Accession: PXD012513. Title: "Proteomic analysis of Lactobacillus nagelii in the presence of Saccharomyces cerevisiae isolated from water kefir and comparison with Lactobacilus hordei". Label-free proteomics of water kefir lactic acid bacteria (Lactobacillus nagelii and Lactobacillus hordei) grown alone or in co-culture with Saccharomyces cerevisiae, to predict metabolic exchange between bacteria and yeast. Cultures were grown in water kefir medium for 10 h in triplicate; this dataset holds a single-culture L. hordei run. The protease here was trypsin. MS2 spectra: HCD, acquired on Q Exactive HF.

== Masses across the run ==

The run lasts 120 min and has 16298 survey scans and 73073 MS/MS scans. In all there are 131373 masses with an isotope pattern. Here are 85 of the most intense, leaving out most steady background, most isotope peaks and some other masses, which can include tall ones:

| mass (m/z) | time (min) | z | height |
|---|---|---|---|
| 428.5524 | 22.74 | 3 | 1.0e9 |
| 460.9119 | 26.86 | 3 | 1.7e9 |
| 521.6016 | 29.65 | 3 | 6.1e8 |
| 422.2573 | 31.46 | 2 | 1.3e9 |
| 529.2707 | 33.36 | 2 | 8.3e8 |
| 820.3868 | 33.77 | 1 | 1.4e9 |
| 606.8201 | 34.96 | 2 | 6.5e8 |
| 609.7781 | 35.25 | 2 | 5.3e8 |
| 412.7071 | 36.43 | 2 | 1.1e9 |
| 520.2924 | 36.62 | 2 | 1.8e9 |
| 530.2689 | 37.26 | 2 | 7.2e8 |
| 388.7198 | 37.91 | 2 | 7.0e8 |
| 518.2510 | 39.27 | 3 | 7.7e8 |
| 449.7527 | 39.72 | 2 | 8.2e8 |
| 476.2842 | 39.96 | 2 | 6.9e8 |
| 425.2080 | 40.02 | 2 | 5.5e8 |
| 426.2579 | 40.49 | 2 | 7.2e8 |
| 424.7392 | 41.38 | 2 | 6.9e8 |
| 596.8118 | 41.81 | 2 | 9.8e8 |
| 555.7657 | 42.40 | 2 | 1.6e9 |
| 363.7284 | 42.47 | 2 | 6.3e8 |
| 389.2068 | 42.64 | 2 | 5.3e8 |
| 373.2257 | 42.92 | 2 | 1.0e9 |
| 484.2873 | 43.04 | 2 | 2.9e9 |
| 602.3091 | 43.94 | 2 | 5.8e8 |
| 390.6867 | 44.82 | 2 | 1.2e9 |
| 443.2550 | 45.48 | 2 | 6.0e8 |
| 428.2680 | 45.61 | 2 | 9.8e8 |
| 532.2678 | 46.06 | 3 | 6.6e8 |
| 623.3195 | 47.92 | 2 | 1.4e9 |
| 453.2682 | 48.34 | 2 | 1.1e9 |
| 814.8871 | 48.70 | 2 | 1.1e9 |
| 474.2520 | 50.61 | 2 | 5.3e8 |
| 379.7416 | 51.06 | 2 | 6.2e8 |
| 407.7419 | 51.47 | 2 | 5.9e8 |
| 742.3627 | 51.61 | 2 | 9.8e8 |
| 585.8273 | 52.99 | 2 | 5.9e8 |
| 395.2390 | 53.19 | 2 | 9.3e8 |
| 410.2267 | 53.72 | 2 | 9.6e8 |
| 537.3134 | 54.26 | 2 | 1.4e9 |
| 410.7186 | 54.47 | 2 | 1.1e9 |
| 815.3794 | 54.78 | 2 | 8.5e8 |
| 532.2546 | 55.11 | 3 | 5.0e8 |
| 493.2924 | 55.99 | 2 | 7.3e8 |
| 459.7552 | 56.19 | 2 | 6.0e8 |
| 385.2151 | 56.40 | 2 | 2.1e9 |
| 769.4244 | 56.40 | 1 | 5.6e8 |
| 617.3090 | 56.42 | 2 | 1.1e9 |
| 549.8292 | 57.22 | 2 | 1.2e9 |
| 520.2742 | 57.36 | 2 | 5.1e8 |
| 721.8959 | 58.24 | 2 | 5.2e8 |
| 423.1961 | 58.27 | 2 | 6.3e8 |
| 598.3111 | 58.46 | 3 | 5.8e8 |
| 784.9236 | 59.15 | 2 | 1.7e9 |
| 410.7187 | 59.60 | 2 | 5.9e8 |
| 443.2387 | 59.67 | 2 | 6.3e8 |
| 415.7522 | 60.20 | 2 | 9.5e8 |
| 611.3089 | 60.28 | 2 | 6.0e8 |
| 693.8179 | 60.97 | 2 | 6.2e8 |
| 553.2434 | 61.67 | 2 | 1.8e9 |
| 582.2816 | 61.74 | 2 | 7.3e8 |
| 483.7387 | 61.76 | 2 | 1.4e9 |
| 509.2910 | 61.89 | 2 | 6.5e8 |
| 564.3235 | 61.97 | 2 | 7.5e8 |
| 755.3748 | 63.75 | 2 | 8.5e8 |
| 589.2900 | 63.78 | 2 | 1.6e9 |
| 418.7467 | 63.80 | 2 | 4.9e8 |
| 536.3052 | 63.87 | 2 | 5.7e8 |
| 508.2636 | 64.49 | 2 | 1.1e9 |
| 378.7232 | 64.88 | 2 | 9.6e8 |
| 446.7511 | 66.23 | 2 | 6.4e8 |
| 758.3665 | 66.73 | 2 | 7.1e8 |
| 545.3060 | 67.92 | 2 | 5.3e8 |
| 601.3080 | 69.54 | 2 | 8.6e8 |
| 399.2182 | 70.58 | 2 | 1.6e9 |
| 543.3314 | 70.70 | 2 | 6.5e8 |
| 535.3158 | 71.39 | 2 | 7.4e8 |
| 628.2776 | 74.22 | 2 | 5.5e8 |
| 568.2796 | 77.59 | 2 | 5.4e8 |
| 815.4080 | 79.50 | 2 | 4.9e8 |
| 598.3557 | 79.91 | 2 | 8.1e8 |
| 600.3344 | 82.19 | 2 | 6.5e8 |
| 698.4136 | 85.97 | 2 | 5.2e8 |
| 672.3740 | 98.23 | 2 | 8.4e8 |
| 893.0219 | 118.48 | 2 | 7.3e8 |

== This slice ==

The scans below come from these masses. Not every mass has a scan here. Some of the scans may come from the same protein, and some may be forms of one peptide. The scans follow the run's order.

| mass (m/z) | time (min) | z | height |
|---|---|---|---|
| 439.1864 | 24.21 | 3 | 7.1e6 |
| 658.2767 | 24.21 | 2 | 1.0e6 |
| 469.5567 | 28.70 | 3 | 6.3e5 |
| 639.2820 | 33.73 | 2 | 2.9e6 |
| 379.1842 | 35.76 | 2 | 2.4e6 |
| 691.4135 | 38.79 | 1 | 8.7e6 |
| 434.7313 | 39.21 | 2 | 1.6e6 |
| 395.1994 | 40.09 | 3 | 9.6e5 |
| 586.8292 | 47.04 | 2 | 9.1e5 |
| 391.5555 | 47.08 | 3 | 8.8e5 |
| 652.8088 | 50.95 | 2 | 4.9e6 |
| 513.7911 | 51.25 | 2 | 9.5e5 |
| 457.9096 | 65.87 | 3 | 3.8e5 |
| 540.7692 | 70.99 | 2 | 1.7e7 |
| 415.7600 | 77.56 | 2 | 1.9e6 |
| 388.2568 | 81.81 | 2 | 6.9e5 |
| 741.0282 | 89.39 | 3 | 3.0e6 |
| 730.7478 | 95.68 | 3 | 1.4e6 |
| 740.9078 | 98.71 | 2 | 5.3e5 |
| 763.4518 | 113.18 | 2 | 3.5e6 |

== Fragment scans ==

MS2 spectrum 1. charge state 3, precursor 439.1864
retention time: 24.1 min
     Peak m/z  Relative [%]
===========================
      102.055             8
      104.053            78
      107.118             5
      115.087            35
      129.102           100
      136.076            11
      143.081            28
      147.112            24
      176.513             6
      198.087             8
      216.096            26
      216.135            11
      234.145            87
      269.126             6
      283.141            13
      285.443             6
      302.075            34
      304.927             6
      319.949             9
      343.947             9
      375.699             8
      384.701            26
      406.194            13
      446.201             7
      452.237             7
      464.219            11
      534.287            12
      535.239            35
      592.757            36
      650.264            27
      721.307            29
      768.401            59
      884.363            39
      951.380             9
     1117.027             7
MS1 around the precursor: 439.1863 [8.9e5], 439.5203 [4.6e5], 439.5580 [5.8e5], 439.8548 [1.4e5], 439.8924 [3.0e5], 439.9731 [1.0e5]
Marked peaks:
- 147.112: y1+ +K
- 234.145: y2+ +S
- 406.194: y4+ +GD
- 535.239: y5+ +E
- 650.264: y6+ +D
- 721.307: y7+ +A
- 884.363: y8+ +Y
- 592.757: y11++ +GDK
- 129.102: y1-H2O+
- 216.135: y2-H2O+
- 102.055: Imm-E
- 104.053: Imm-M
- 136.076: Imm-Y
Matches:
  MGDKYADEGDSK: 0.99
Source protein: PTS sugar transporter (BSQ49_12360, A0A3S6QSL3, Liquorilactobacillus hordei)

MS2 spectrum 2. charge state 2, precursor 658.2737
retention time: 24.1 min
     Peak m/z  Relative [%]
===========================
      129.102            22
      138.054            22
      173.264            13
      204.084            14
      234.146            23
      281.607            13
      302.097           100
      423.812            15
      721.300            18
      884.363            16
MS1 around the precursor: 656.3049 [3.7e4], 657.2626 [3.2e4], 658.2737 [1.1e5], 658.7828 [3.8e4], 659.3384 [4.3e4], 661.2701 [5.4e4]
Same neutral mass as scan 1, at another charge and at about the same time. The peaks in common include scan 1's y2+, y7+ and y8+.
Marked peaks:
- 234.146: y2+ +SK
- 721.300: y7+
- 884.363: y8+ +Y
- 129.102: y1-H2O+
- 302.097: internal-DEG
Matches:
  MGDKYADEGDSK: 0.90
Source protein: PTS sugar transporter (BSQ49_12360, A0A3S6QSL3, Liquorilactobacillus hordei)

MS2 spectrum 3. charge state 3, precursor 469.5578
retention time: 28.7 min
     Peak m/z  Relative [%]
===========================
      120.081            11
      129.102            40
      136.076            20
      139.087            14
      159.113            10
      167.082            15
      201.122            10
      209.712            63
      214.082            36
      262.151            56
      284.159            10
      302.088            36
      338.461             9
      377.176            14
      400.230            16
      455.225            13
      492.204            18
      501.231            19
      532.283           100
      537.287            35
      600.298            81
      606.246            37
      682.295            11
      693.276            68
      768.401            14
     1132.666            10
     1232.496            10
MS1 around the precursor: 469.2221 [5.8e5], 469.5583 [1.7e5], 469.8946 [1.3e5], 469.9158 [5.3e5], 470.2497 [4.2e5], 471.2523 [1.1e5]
Marked peaks:
- 262.151: y2+ +SR
- 377.176: y3+ +D
- 492.204: y4+ +D
- 606.246: y5+ +N
- 693.276: y6+ +S
- 501.231: b4+
- 600.298: b5+ +V
Matches:
  KEQDVLSNDDSR via the M+1 peak: 0.99
Source protein: DNA translocase FtsK (BSQ49_11175, A0A3Q8CKY2, Liquorilactobacillus hordei)

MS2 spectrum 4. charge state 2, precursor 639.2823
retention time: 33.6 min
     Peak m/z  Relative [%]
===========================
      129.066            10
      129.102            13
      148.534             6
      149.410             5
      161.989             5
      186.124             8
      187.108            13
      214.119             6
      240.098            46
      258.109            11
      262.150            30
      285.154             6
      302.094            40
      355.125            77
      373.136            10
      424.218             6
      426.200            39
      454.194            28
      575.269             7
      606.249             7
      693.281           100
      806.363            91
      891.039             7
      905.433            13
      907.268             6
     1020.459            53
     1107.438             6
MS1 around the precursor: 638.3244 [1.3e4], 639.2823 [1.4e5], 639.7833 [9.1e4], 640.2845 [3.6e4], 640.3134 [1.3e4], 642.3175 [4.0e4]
Marked peaks:
- 262.150: y2+ +SR
- 606.249: y5+ +NDD
- 693.281: y6+ +S
- 806.363: y7+ +L
- 905.433: y8+ +V
- 1020.459: y9+ +D
- 258.109: b2+ +EQ
- 373.136: b3+ +D
- 240.098: b2-H2O+
- 355.125: b3-H2O+
- 454.194: b4-H2O+
Matches:
  EQDVLSNDDSR: 0.99
Source protein: DNA translocase FtsK (BSQ49_11175, A0A3Q8CKY2, Liquorilactobacillus hordei)

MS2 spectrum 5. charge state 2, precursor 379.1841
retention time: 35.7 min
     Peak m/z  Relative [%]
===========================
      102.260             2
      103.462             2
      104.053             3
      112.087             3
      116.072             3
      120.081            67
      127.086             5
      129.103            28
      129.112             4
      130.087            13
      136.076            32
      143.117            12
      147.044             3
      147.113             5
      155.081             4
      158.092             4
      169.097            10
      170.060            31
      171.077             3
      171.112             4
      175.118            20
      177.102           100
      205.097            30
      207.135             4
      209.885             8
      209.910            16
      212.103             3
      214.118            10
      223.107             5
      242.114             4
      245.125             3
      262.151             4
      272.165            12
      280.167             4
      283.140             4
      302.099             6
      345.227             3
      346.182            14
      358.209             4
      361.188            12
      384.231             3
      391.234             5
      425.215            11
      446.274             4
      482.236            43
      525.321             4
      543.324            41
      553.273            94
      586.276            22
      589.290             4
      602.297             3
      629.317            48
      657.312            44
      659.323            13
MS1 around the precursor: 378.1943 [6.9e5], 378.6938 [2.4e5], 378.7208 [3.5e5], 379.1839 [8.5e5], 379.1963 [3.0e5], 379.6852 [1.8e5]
Marked peaks:
- 175.118: y1+ +R
- 262.151: y2+ +S
- 425.215: y3+ +Y
- 482.236: y4+ +G
- 553.273: y5+ +A
- 205.097: b2+ +GF
- 158.092: y1-NH3+
- 245.125: y2-NH3+
- 177.102: a2+
- 112.087: Imm-R-NH3
- 120.081: Imm-F
- 136.076: Imm-Y
Matches:
  GFAGYSR: 0.99
Source protein: DNA translocase FtsK (BSQ49_11175, A0A3Q8CKY2, Liquorilactobacillus hordei)

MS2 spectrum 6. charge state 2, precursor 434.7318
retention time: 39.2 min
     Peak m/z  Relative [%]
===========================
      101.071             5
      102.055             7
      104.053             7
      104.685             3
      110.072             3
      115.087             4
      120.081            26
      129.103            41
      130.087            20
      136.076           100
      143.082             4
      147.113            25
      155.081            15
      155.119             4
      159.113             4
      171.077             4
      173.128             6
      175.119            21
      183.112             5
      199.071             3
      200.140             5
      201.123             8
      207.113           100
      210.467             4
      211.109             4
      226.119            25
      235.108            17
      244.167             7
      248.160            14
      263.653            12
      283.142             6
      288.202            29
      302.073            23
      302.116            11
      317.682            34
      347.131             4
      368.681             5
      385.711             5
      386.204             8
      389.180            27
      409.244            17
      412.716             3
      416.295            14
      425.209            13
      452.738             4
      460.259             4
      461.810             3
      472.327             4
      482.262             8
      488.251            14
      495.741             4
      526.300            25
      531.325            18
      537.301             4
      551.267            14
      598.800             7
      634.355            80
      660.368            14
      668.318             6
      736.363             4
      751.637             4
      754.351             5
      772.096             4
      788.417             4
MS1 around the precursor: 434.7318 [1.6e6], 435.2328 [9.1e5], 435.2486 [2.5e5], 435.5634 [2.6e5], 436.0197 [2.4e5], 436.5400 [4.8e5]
Marked peaks:
- 147.113: y1+ +K
- 409.244: y3+ +YV
- 537.301: y4+ +Q
- 634.355: y5+ +P
- 317.682: y5++
- 235.108: b2+ +AY
- 129.103: y1-H2O+
- 130.087: y1-NH3+
- 207.113: a2+
- 226.119: internal-PQ
- 389.180: internal-YPQ
- 488.251: internal-PQYV
- 101.071: Imm-Q
- 136.076: Imm-Y
Matches:
  AYPQYVK: 0.40
  another sequence or form: 0.60
Source protein: Dihydroxyacetone kinase subunit DhaK (BSQ49_10425, A0A3Q8CAC7, Liquorilactobacillus hordei), if the peptide is right

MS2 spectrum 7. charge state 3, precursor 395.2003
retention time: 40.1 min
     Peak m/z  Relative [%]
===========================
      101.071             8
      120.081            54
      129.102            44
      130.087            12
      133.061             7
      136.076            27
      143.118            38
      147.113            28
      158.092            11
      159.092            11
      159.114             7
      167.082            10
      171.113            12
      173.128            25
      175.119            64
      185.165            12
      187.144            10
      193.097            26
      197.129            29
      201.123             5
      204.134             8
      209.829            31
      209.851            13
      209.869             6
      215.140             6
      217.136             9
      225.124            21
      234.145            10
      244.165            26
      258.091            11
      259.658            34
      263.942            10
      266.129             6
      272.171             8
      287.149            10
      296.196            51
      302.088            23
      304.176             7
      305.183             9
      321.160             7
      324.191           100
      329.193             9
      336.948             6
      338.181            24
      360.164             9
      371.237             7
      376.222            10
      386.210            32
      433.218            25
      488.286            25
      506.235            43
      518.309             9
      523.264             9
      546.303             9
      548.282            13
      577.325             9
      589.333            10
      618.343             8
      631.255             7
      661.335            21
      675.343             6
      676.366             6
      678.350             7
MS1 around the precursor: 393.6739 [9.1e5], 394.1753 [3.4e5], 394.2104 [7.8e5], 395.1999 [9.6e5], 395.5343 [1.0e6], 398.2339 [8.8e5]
Marked peaks:
- 175.119: y1+ +R
- 338.181: y2+ +Y
- 523.264: y4+ +QG
- 304.176: b2+ +FR
- 433.218: b3+ +E
- 546.303: b4+ +I
- 661.335: b5+ +D
- 158.092: y1-NH3+
- 321.160: y2-NH3+
- 506.235: y4-NH3+
- 287.149: b2-NH3+
- 518.309: a4+
- 101.071: Imm-Q
- 120.081: Imm-F
- 136.076: Imm-Y
Matches:
  FREIDQGYR: 0.99
Source protein: dUTPase (BSQ49_04570, A0A3Q8CSM3, Liquorilactobacillus hordei)

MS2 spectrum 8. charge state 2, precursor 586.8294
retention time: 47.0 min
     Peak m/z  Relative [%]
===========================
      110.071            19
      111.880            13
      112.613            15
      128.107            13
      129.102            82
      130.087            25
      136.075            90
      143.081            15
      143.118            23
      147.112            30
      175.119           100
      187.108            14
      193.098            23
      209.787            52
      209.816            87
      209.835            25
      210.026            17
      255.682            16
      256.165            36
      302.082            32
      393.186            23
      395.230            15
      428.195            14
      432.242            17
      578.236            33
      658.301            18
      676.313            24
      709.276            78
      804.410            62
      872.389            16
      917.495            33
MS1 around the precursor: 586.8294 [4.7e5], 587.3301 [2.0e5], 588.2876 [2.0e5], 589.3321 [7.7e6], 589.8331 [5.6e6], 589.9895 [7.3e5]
Marked peaks:
- 147.112: y1+ +K
- 432.242: y4+ +GLD
- 676.313: y6+ +DE
- 804.410: y7+ +K
- 917.495: y8+ +L
- 143.081: b2+ +AA
- 256.165: b3+ +L
- 129.102: y1-H2O+
- 130.087: y1-NH3+
- 658.301: y6-H2O+
Matches:
  AALLKDEGLDK: 0.99
Source protein: DNA translocase FtsK (BSQ49_11175, A0A3Q8CKY2, Liquorilactobacillus hordei)

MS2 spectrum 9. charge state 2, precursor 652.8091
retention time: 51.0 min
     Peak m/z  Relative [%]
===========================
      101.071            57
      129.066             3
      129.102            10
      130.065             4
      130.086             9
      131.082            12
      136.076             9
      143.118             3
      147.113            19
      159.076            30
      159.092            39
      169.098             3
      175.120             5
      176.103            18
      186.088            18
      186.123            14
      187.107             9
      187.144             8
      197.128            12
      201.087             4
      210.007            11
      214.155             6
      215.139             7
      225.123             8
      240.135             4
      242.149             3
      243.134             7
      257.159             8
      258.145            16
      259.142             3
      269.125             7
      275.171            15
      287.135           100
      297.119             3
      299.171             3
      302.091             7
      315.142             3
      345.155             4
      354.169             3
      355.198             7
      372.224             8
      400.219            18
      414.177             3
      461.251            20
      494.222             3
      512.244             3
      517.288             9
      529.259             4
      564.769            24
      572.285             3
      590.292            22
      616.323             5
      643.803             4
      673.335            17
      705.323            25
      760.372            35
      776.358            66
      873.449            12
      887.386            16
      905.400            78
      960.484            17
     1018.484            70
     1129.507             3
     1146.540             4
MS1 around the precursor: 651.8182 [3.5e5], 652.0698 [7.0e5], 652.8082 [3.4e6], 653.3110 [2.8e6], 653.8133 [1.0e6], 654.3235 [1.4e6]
Marked peaks:
- 147.113: y1+ +K
- 275.171: y2+ +Q
- 461.251: y3+ +W
- 590.292: y4+ +E
- 705.323: y5+ +D
- 776.358: y6+ +A
- 905.400: y7+ +E
- 1018.484: y8+ +L
- 1146.540: y9+ +Q
- 159.076: b2+ +TG
- 287.135: b3+ +Q
- 400.219: b4+ +L
- 529.259: b5+ +E
- 129.102: y1-H2O+
- 130.086: y1-NH3+
- 257.159: y2-H2O+
- 258.145: y2-NH3+
- 572.285: y4-H2O+
- 887.386: y7-H2O+
- 1129.507: y9-NH3+
- 564.769: y9-H2O++
- 269.125: b3-H2O+
- 131.082: a2+
- 259.142: a3+
- 372.224: a4+
- 643.803: precursor-H2O++
- 186.088: internal-GQ
- 201.087: internal-EA
- 214.155: internal-QL-CO
- 215.139: internal-LE-CO
- 225.123: internal-LE-H2O
- 242.149: internal-QL
- 243.134: internal-LE
- 299.171: internal-GQL
- 315.142: internal-WQ
- 101.071: Imm-Q
- 159.092: Imm-W
Matches:
  TGQLEADEWQK: 0.99
Source protein: Replicative DNA helicase (BSQ49_00070, A0A3S6QLQ2, Liquorilactobacillus hordei)

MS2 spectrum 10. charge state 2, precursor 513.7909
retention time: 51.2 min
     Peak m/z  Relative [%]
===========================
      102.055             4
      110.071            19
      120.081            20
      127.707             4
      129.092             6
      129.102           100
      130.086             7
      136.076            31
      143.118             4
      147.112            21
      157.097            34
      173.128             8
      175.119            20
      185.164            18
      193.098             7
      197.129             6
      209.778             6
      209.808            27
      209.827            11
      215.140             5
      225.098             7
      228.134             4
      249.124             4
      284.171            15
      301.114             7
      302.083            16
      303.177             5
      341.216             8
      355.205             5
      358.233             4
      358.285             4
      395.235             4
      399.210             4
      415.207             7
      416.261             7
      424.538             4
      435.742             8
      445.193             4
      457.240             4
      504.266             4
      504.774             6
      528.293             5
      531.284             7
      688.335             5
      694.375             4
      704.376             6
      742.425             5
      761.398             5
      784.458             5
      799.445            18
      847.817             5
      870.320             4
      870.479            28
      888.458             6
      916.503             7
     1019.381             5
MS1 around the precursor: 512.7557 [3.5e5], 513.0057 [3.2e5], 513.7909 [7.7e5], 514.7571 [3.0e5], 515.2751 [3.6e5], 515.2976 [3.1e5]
Marked peaks:
- 147.112: y1+ +K
- 284.171: y2+ +H
- 415.207: y3+ +M
- 528.293: y4+ +L
- 742.425: y6+ +TI
- 799.445: y7+ +G
- 870.479: y8+ +A
- 435.742: y8++
- 157.097: b2+ +GV
- 228.134: b3+ +A
- 130.086: y1-NH3+
- 129.102: a2+
- 197.129: internal-TI-H2O
- 215.140: internal-TI
- 110.071: Imm-H
Matches:
  GVAGTILMHK: 0.99
Source protein: Dihydroxyacetone kinase subunit DhaK (BSQ49_10425, A0A3Q8CAC7, Liquorilactobacillus hordei)

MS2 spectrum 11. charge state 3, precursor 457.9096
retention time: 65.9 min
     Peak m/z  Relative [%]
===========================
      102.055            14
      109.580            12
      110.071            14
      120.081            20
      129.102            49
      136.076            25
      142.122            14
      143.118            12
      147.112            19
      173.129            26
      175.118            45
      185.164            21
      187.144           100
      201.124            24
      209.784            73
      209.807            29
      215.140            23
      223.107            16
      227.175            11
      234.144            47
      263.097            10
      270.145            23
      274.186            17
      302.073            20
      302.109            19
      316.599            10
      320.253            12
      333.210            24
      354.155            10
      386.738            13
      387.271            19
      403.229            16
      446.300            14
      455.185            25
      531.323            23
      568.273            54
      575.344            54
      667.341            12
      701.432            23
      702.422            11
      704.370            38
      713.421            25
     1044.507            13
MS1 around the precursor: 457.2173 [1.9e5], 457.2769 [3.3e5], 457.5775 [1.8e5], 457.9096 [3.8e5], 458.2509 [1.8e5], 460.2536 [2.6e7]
Marked peaks:
- 147.112: y1+ +K
- 234.144: y2+ +S
- 333.210: y3+ +V
- 446.300: y4+ +L
- 575.344: y5+ +E
- 704.370: y6+ +E
- 455.185: b4+
- 568.273: b5+ +L
- 667.341: b6+ +V
- 129.102: y1-H2O+
- 215.140: y4-NH3++
- 102.055: Imm-E
- 110.071: Imm-H
Matches:
  TSHELVEELVSK via the M+1 peak: 0.99
Source protein: Dihydroxyacetone kinase subunit DhaK (BSQ49_10425, A0A3Q8CAC7, Liquorilactobacillus hordei)

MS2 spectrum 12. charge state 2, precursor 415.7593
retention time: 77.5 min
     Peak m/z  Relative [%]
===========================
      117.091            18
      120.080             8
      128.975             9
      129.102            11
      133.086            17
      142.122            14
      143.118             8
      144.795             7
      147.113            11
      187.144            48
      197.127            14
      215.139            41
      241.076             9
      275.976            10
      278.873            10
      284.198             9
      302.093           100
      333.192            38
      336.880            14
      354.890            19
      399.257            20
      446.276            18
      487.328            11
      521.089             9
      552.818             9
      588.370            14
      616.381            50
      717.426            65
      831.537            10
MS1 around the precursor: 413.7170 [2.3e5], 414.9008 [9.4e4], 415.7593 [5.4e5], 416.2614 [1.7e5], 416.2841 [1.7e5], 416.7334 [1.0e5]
Marked peaks:
- 147.113: y1+ +K
- 333.192: y2+ +W
- 446.276: y3+ +L
- 616.381: y5+ +GI
- 717.426: y6+ +T
- 215.139: b2+ +IT
- 129.102: y1-H2O+
- 197.127: b2-H2O+
- 187.144: a2+
- 284.198: internal-GIL
Matches:
  ITGILWK: 0.99
Source protein: DNA translocase FtsK (BSQ49_11175, A0A3Q8CKY2, Liquorilactobacillus hordei)

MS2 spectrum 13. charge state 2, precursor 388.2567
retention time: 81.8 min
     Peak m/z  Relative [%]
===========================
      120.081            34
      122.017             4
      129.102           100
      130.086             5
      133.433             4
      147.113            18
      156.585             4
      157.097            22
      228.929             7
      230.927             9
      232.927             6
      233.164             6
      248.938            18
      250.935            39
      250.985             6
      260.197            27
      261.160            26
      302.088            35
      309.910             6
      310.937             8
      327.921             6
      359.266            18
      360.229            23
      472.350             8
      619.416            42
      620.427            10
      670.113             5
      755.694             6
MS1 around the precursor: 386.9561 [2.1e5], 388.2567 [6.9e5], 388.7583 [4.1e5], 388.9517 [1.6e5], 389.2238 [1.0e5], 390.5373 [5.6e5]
Marked peaks:
- 147.113: y1+ +K
- 260.197: y2+ +I
- 359.266: y3+ +V
- 472.350: y4+ +L
- 619.416: y5+ +F
- 157.097: b2+ +GV
- 130.086: y1-NH3+
- 129.102: a2+
- 233.164: internal-FL-CO
- 261.160: internal-FL
- 360.229: internal-VFL
- 120.081: Imm-F
Matches:
  GVFLVIK: 0.99
Source protein: Dihydroxyacetone kinase subunit DhaK (BSQ49_10425, A0A3Q8CAC7, Liquorilactobacillus hordei)

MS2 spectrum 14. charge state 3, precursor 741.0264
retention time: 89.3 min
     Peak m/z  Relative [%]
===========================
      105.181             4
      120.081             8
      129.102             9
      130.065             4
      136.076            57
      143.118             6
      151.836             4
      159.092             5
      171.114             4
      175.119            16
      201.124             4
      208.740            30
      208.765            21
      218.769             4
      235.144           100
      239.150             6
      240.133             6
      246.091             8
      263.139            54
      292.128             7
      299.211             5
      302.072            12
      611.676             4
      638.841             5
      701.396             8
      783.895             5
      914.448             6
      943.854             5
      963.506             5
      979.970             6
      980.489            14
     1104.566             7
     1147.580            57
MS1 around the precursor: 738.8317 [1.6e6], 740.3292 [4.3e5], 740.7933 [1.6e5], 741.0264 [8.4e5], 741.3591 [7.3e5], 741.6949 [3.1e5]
Marked peaks:
- 175.119: y1+ +R
- 701.396: y6+
- 963.506: y8+ +FD
- 1147.580: y10+ +PS
- 783.895: y13++ +YQK
- 914.448: y15++ +NF
- 979.970: y16++ +M
- 263.139: b2+ +YV
- 235.144: a2+
- 246.091: internal-MN
- 292.128: internal-YQ
- 120.081: Imm-F
- 136.076: Imm-Y
Matches:
  YVMNFYQKPSFDGNEILR: 0.90
Source protein: AI-2E family transporter (BSQ49_09955, A0A3Q8CAF2, Liquorilactobacillus hordei)

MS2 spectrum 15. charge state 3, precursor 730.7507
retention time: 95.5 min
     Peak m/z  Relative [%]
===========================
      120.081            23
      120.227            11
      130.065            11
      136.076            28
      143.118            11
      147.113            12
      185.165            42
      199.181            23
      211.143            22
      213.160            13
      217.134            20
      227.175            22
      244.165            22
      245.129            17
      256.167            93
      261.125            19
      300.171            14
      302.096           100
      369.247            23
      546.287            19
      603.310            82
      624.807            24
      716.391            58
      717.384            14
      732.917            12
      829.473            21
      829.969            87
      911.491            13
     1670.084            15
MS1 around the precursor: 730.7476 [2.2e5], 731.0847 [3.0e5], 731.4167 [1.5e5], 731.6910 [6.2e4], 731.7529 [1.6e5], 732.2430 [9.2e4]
Marked peaks:
- 147.113: y1+ +K
- 546.287: y6+
- 603.310: y7+ +G
- 716.391: y8+ +I
- 829.473: y9+ +I
- 732.917: y15++
- 829.969: y17++ +PP
- 911.491: y18++ +Y
- 256.167: b3+ +AAL
- 369.247: b4+ +L
- 199.181: internal-LL-CO
- 227.175: internal-LL
- 261.125: internal-YP
- 136.076: Imm-Y
Matches:
  AALLYPPHGLNTLIIGPTGSGK: 0.90
Source protein: DNA translocase FtsK (BSQ49_11175, A0A3Q8CKY2, Liquorilactobacillus hordei)

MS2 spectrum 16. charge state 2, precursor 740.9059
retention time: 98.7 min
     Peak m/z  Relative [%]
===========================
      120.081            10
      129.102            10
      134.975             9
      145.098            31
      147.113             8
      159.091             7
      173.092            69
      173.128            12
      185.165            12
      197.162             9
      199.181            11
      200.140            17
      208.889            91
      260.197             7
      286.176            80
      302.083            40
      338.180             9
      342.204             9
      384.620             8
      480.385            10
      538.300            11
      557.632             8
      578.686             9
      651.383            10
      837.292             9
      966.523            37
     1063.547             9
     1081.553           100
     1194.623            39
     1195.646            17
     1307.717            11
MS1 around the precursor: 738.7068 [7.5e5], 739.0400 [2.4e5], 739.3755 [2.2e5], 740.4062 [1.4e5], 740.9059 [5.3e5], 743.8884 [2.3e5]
Marked peaks:
- 338.180: y2+ +YR
- 538.300: y4+ +TV
- 651.383: y5+ +L
- 966.523: y8+ +SDL
- 1081.553: y9+ +D
- 1194.623: y10+ +I
- 1307.717: y11+ +L
- 173.092: b2+ +TA
- 286.176: b3+ +L
- 1063.547: y9-H2O+
- 145.098: a2+
- 342.204: internal-LID
Matches:
  TALIDSDLLTVYR via the M+1 peak: 0.99
Source protein: DNA translocase FtsK (BSQ49_11175, A0A3Q8CKY2, Liquorilactobacillus hordei)

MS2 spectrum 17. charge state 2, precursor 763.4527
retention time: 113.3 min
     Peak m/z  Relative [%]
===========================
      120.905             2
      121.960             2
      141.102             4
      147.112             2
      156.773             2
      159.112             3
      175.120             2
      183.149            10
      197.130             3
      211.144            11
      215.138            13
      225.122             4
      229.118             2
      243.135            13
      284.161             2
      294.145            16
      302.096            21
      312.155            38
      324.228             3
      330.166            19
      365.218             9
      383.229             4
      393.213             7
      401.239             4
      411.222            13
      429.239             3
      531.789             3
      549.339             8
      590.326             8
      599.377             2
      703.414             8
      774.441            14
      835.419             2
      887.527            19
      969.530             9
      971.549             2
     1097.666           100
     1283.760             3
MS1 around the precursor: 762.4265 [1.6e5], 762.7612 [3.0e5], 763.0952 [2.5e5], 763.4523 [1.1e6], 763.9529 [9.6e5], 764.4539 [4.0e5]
Marked peaks:
- 175.120: y1+ +R
- 590.326: y5+
- 703.414: y6+ +L
- 774.441: y7+ +A
- 887.527: y8+ +I
- 1097.666: y10+ +PI
- 549.339: y10++
- 1283.760: y12+ +SV
- 243.135: b2+ +EL
- 330.166: b3+ +S
- 429.239: b4+ +V
- 225.122: b2-H2O+
- 312.155: b3-H2O+
- 411.222: b4-H2O+
- 215.138: a2+
- 401.239: a4+
- 183.149: internal-PI-CO
- 197.130: internal-VP
- 211.144: internal-PI
- 284.161: internal-SVP
- 324.228: internal-PII
Matches:
  ELSVPIIALSQLSR: 0.99
Source protein: Replicative DNA helicase (BSQ49_00070, A0A3S6QLQ2, Liquorilactobacillus hordei)

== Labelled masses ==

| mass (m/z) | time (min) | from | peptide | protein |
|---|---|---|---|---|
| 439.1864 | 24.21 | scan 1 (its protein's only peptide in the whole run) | MGDKYADEGDSK | PTS sugar transporter (A0A3S6QSL3) (rests on one peptide) |
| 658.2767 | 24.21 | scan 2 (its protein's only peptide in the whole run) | MGDKYADEGDSK | PTS sugar transporter (A0A3S6QSL3) (rests on one peptide) |
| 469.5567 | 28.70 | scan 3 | KEQDVLSNDDSR via the M+1 peak | DNA translocase FtsK (A0A3Q8CKY2) |
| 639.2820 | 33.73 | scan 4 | EQDVLSNDDSR | DNA translocase FtsK (A0A3Q8CKY2) |
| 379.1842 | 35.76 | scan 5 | GFAGYSR | DNA translocase FtsK (A0A3Q8CKY2) |
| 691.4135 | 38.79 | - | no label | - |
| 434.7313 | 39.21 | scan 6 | AYPQYVK (only a guess) | Dihydroxyacetone kinase subunit DhaK (A0A3Q8CAC7), if the peptide is right |
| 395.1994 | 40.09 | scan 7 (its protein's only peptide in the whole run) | FREIDQGYR | dUTPase (A0A3Q8CSM3) (rests on one peptide) |
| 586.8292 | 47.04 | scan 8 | AALLKDEGLDK | DNA translocase FtsK (A0A3Q8CKY2) |
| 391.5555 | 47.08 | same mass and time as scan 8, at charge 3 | AALLKDEGLDK | DNA translocase FtsK (A0A3Q8CKY2) |
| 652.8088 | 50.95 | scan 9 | TGQLEADEWQK | Replicative DNA helicase (A0A3S6QLQ2) |
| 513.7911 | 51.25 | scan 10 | GVAGTILMHK | Dihydroxyacetone kinase subunit DhaK (A0A3Q8CAC7) |
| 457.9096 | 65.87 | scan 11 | TSHELVEELVSK via the M+1 peak | Dihydroxyacetone kinase subunit DhaK (A0A3Q8CAC7) |
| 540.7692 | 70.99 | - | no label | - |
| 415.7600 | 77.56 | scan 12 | ITGILWK | DNA translocase FtsK (A0A3Q8CKY2) |
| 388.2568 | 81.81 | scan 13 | GVFLVIK | Dihydroxyacetone kinase subunit DhaK (A0A3Q8CAC7) |
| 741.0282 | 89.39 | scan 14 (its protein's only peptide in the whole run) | YVMNFYQKPSFDGNEILR | AI-2E family transporter (A0A3Q8CAF2) (rests on one peptide) |
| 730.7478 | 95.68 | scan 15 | AALLYPPHGLNTLIIGPTGSGK | DNA translocase FtsK (A0A3Q8CKY2) |
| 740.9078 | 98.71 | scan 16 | TALIDSDLLTVYR via the M+1 peak | DNA translocase FtsK (A0A3Q8CKY2) |
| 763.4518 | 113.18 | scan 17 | ELSVPIIALSQLSR | Replicative DNA helicase (A0A3S6QLQ2) |

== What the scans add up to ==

- Scans 3, 4, 5, 8, 12, 15 and 16: 7 peptides of DNA translocase FtsK (BSQ49_11175, A0A3Q8CKY2, Liquorilactobacillus hordei). These scans cover residues 127-148, 423-433, 677-689, 693-699, 708-719 and 849-855 of its 946 residues.
- Scans 9 and 17: 2 peptides of Replicative DNA helicase (BSQ49_00070, A0A3S6QLQ2, Liquorilactobacillus hordei). These scans cover residues 266-276 and 352-365 of its 461 residues.
- Scans 10, 11 and 13: 3 peptides of Dihydroxyacetone kinase subunit DhaK (BSQ49_10425, A0A3Q8CAC7, Liquorilactobacillus hordei). These scans cover residues 100-106, 151-160 and 232-243 of its 331 residues. Scan 6 may belong here too.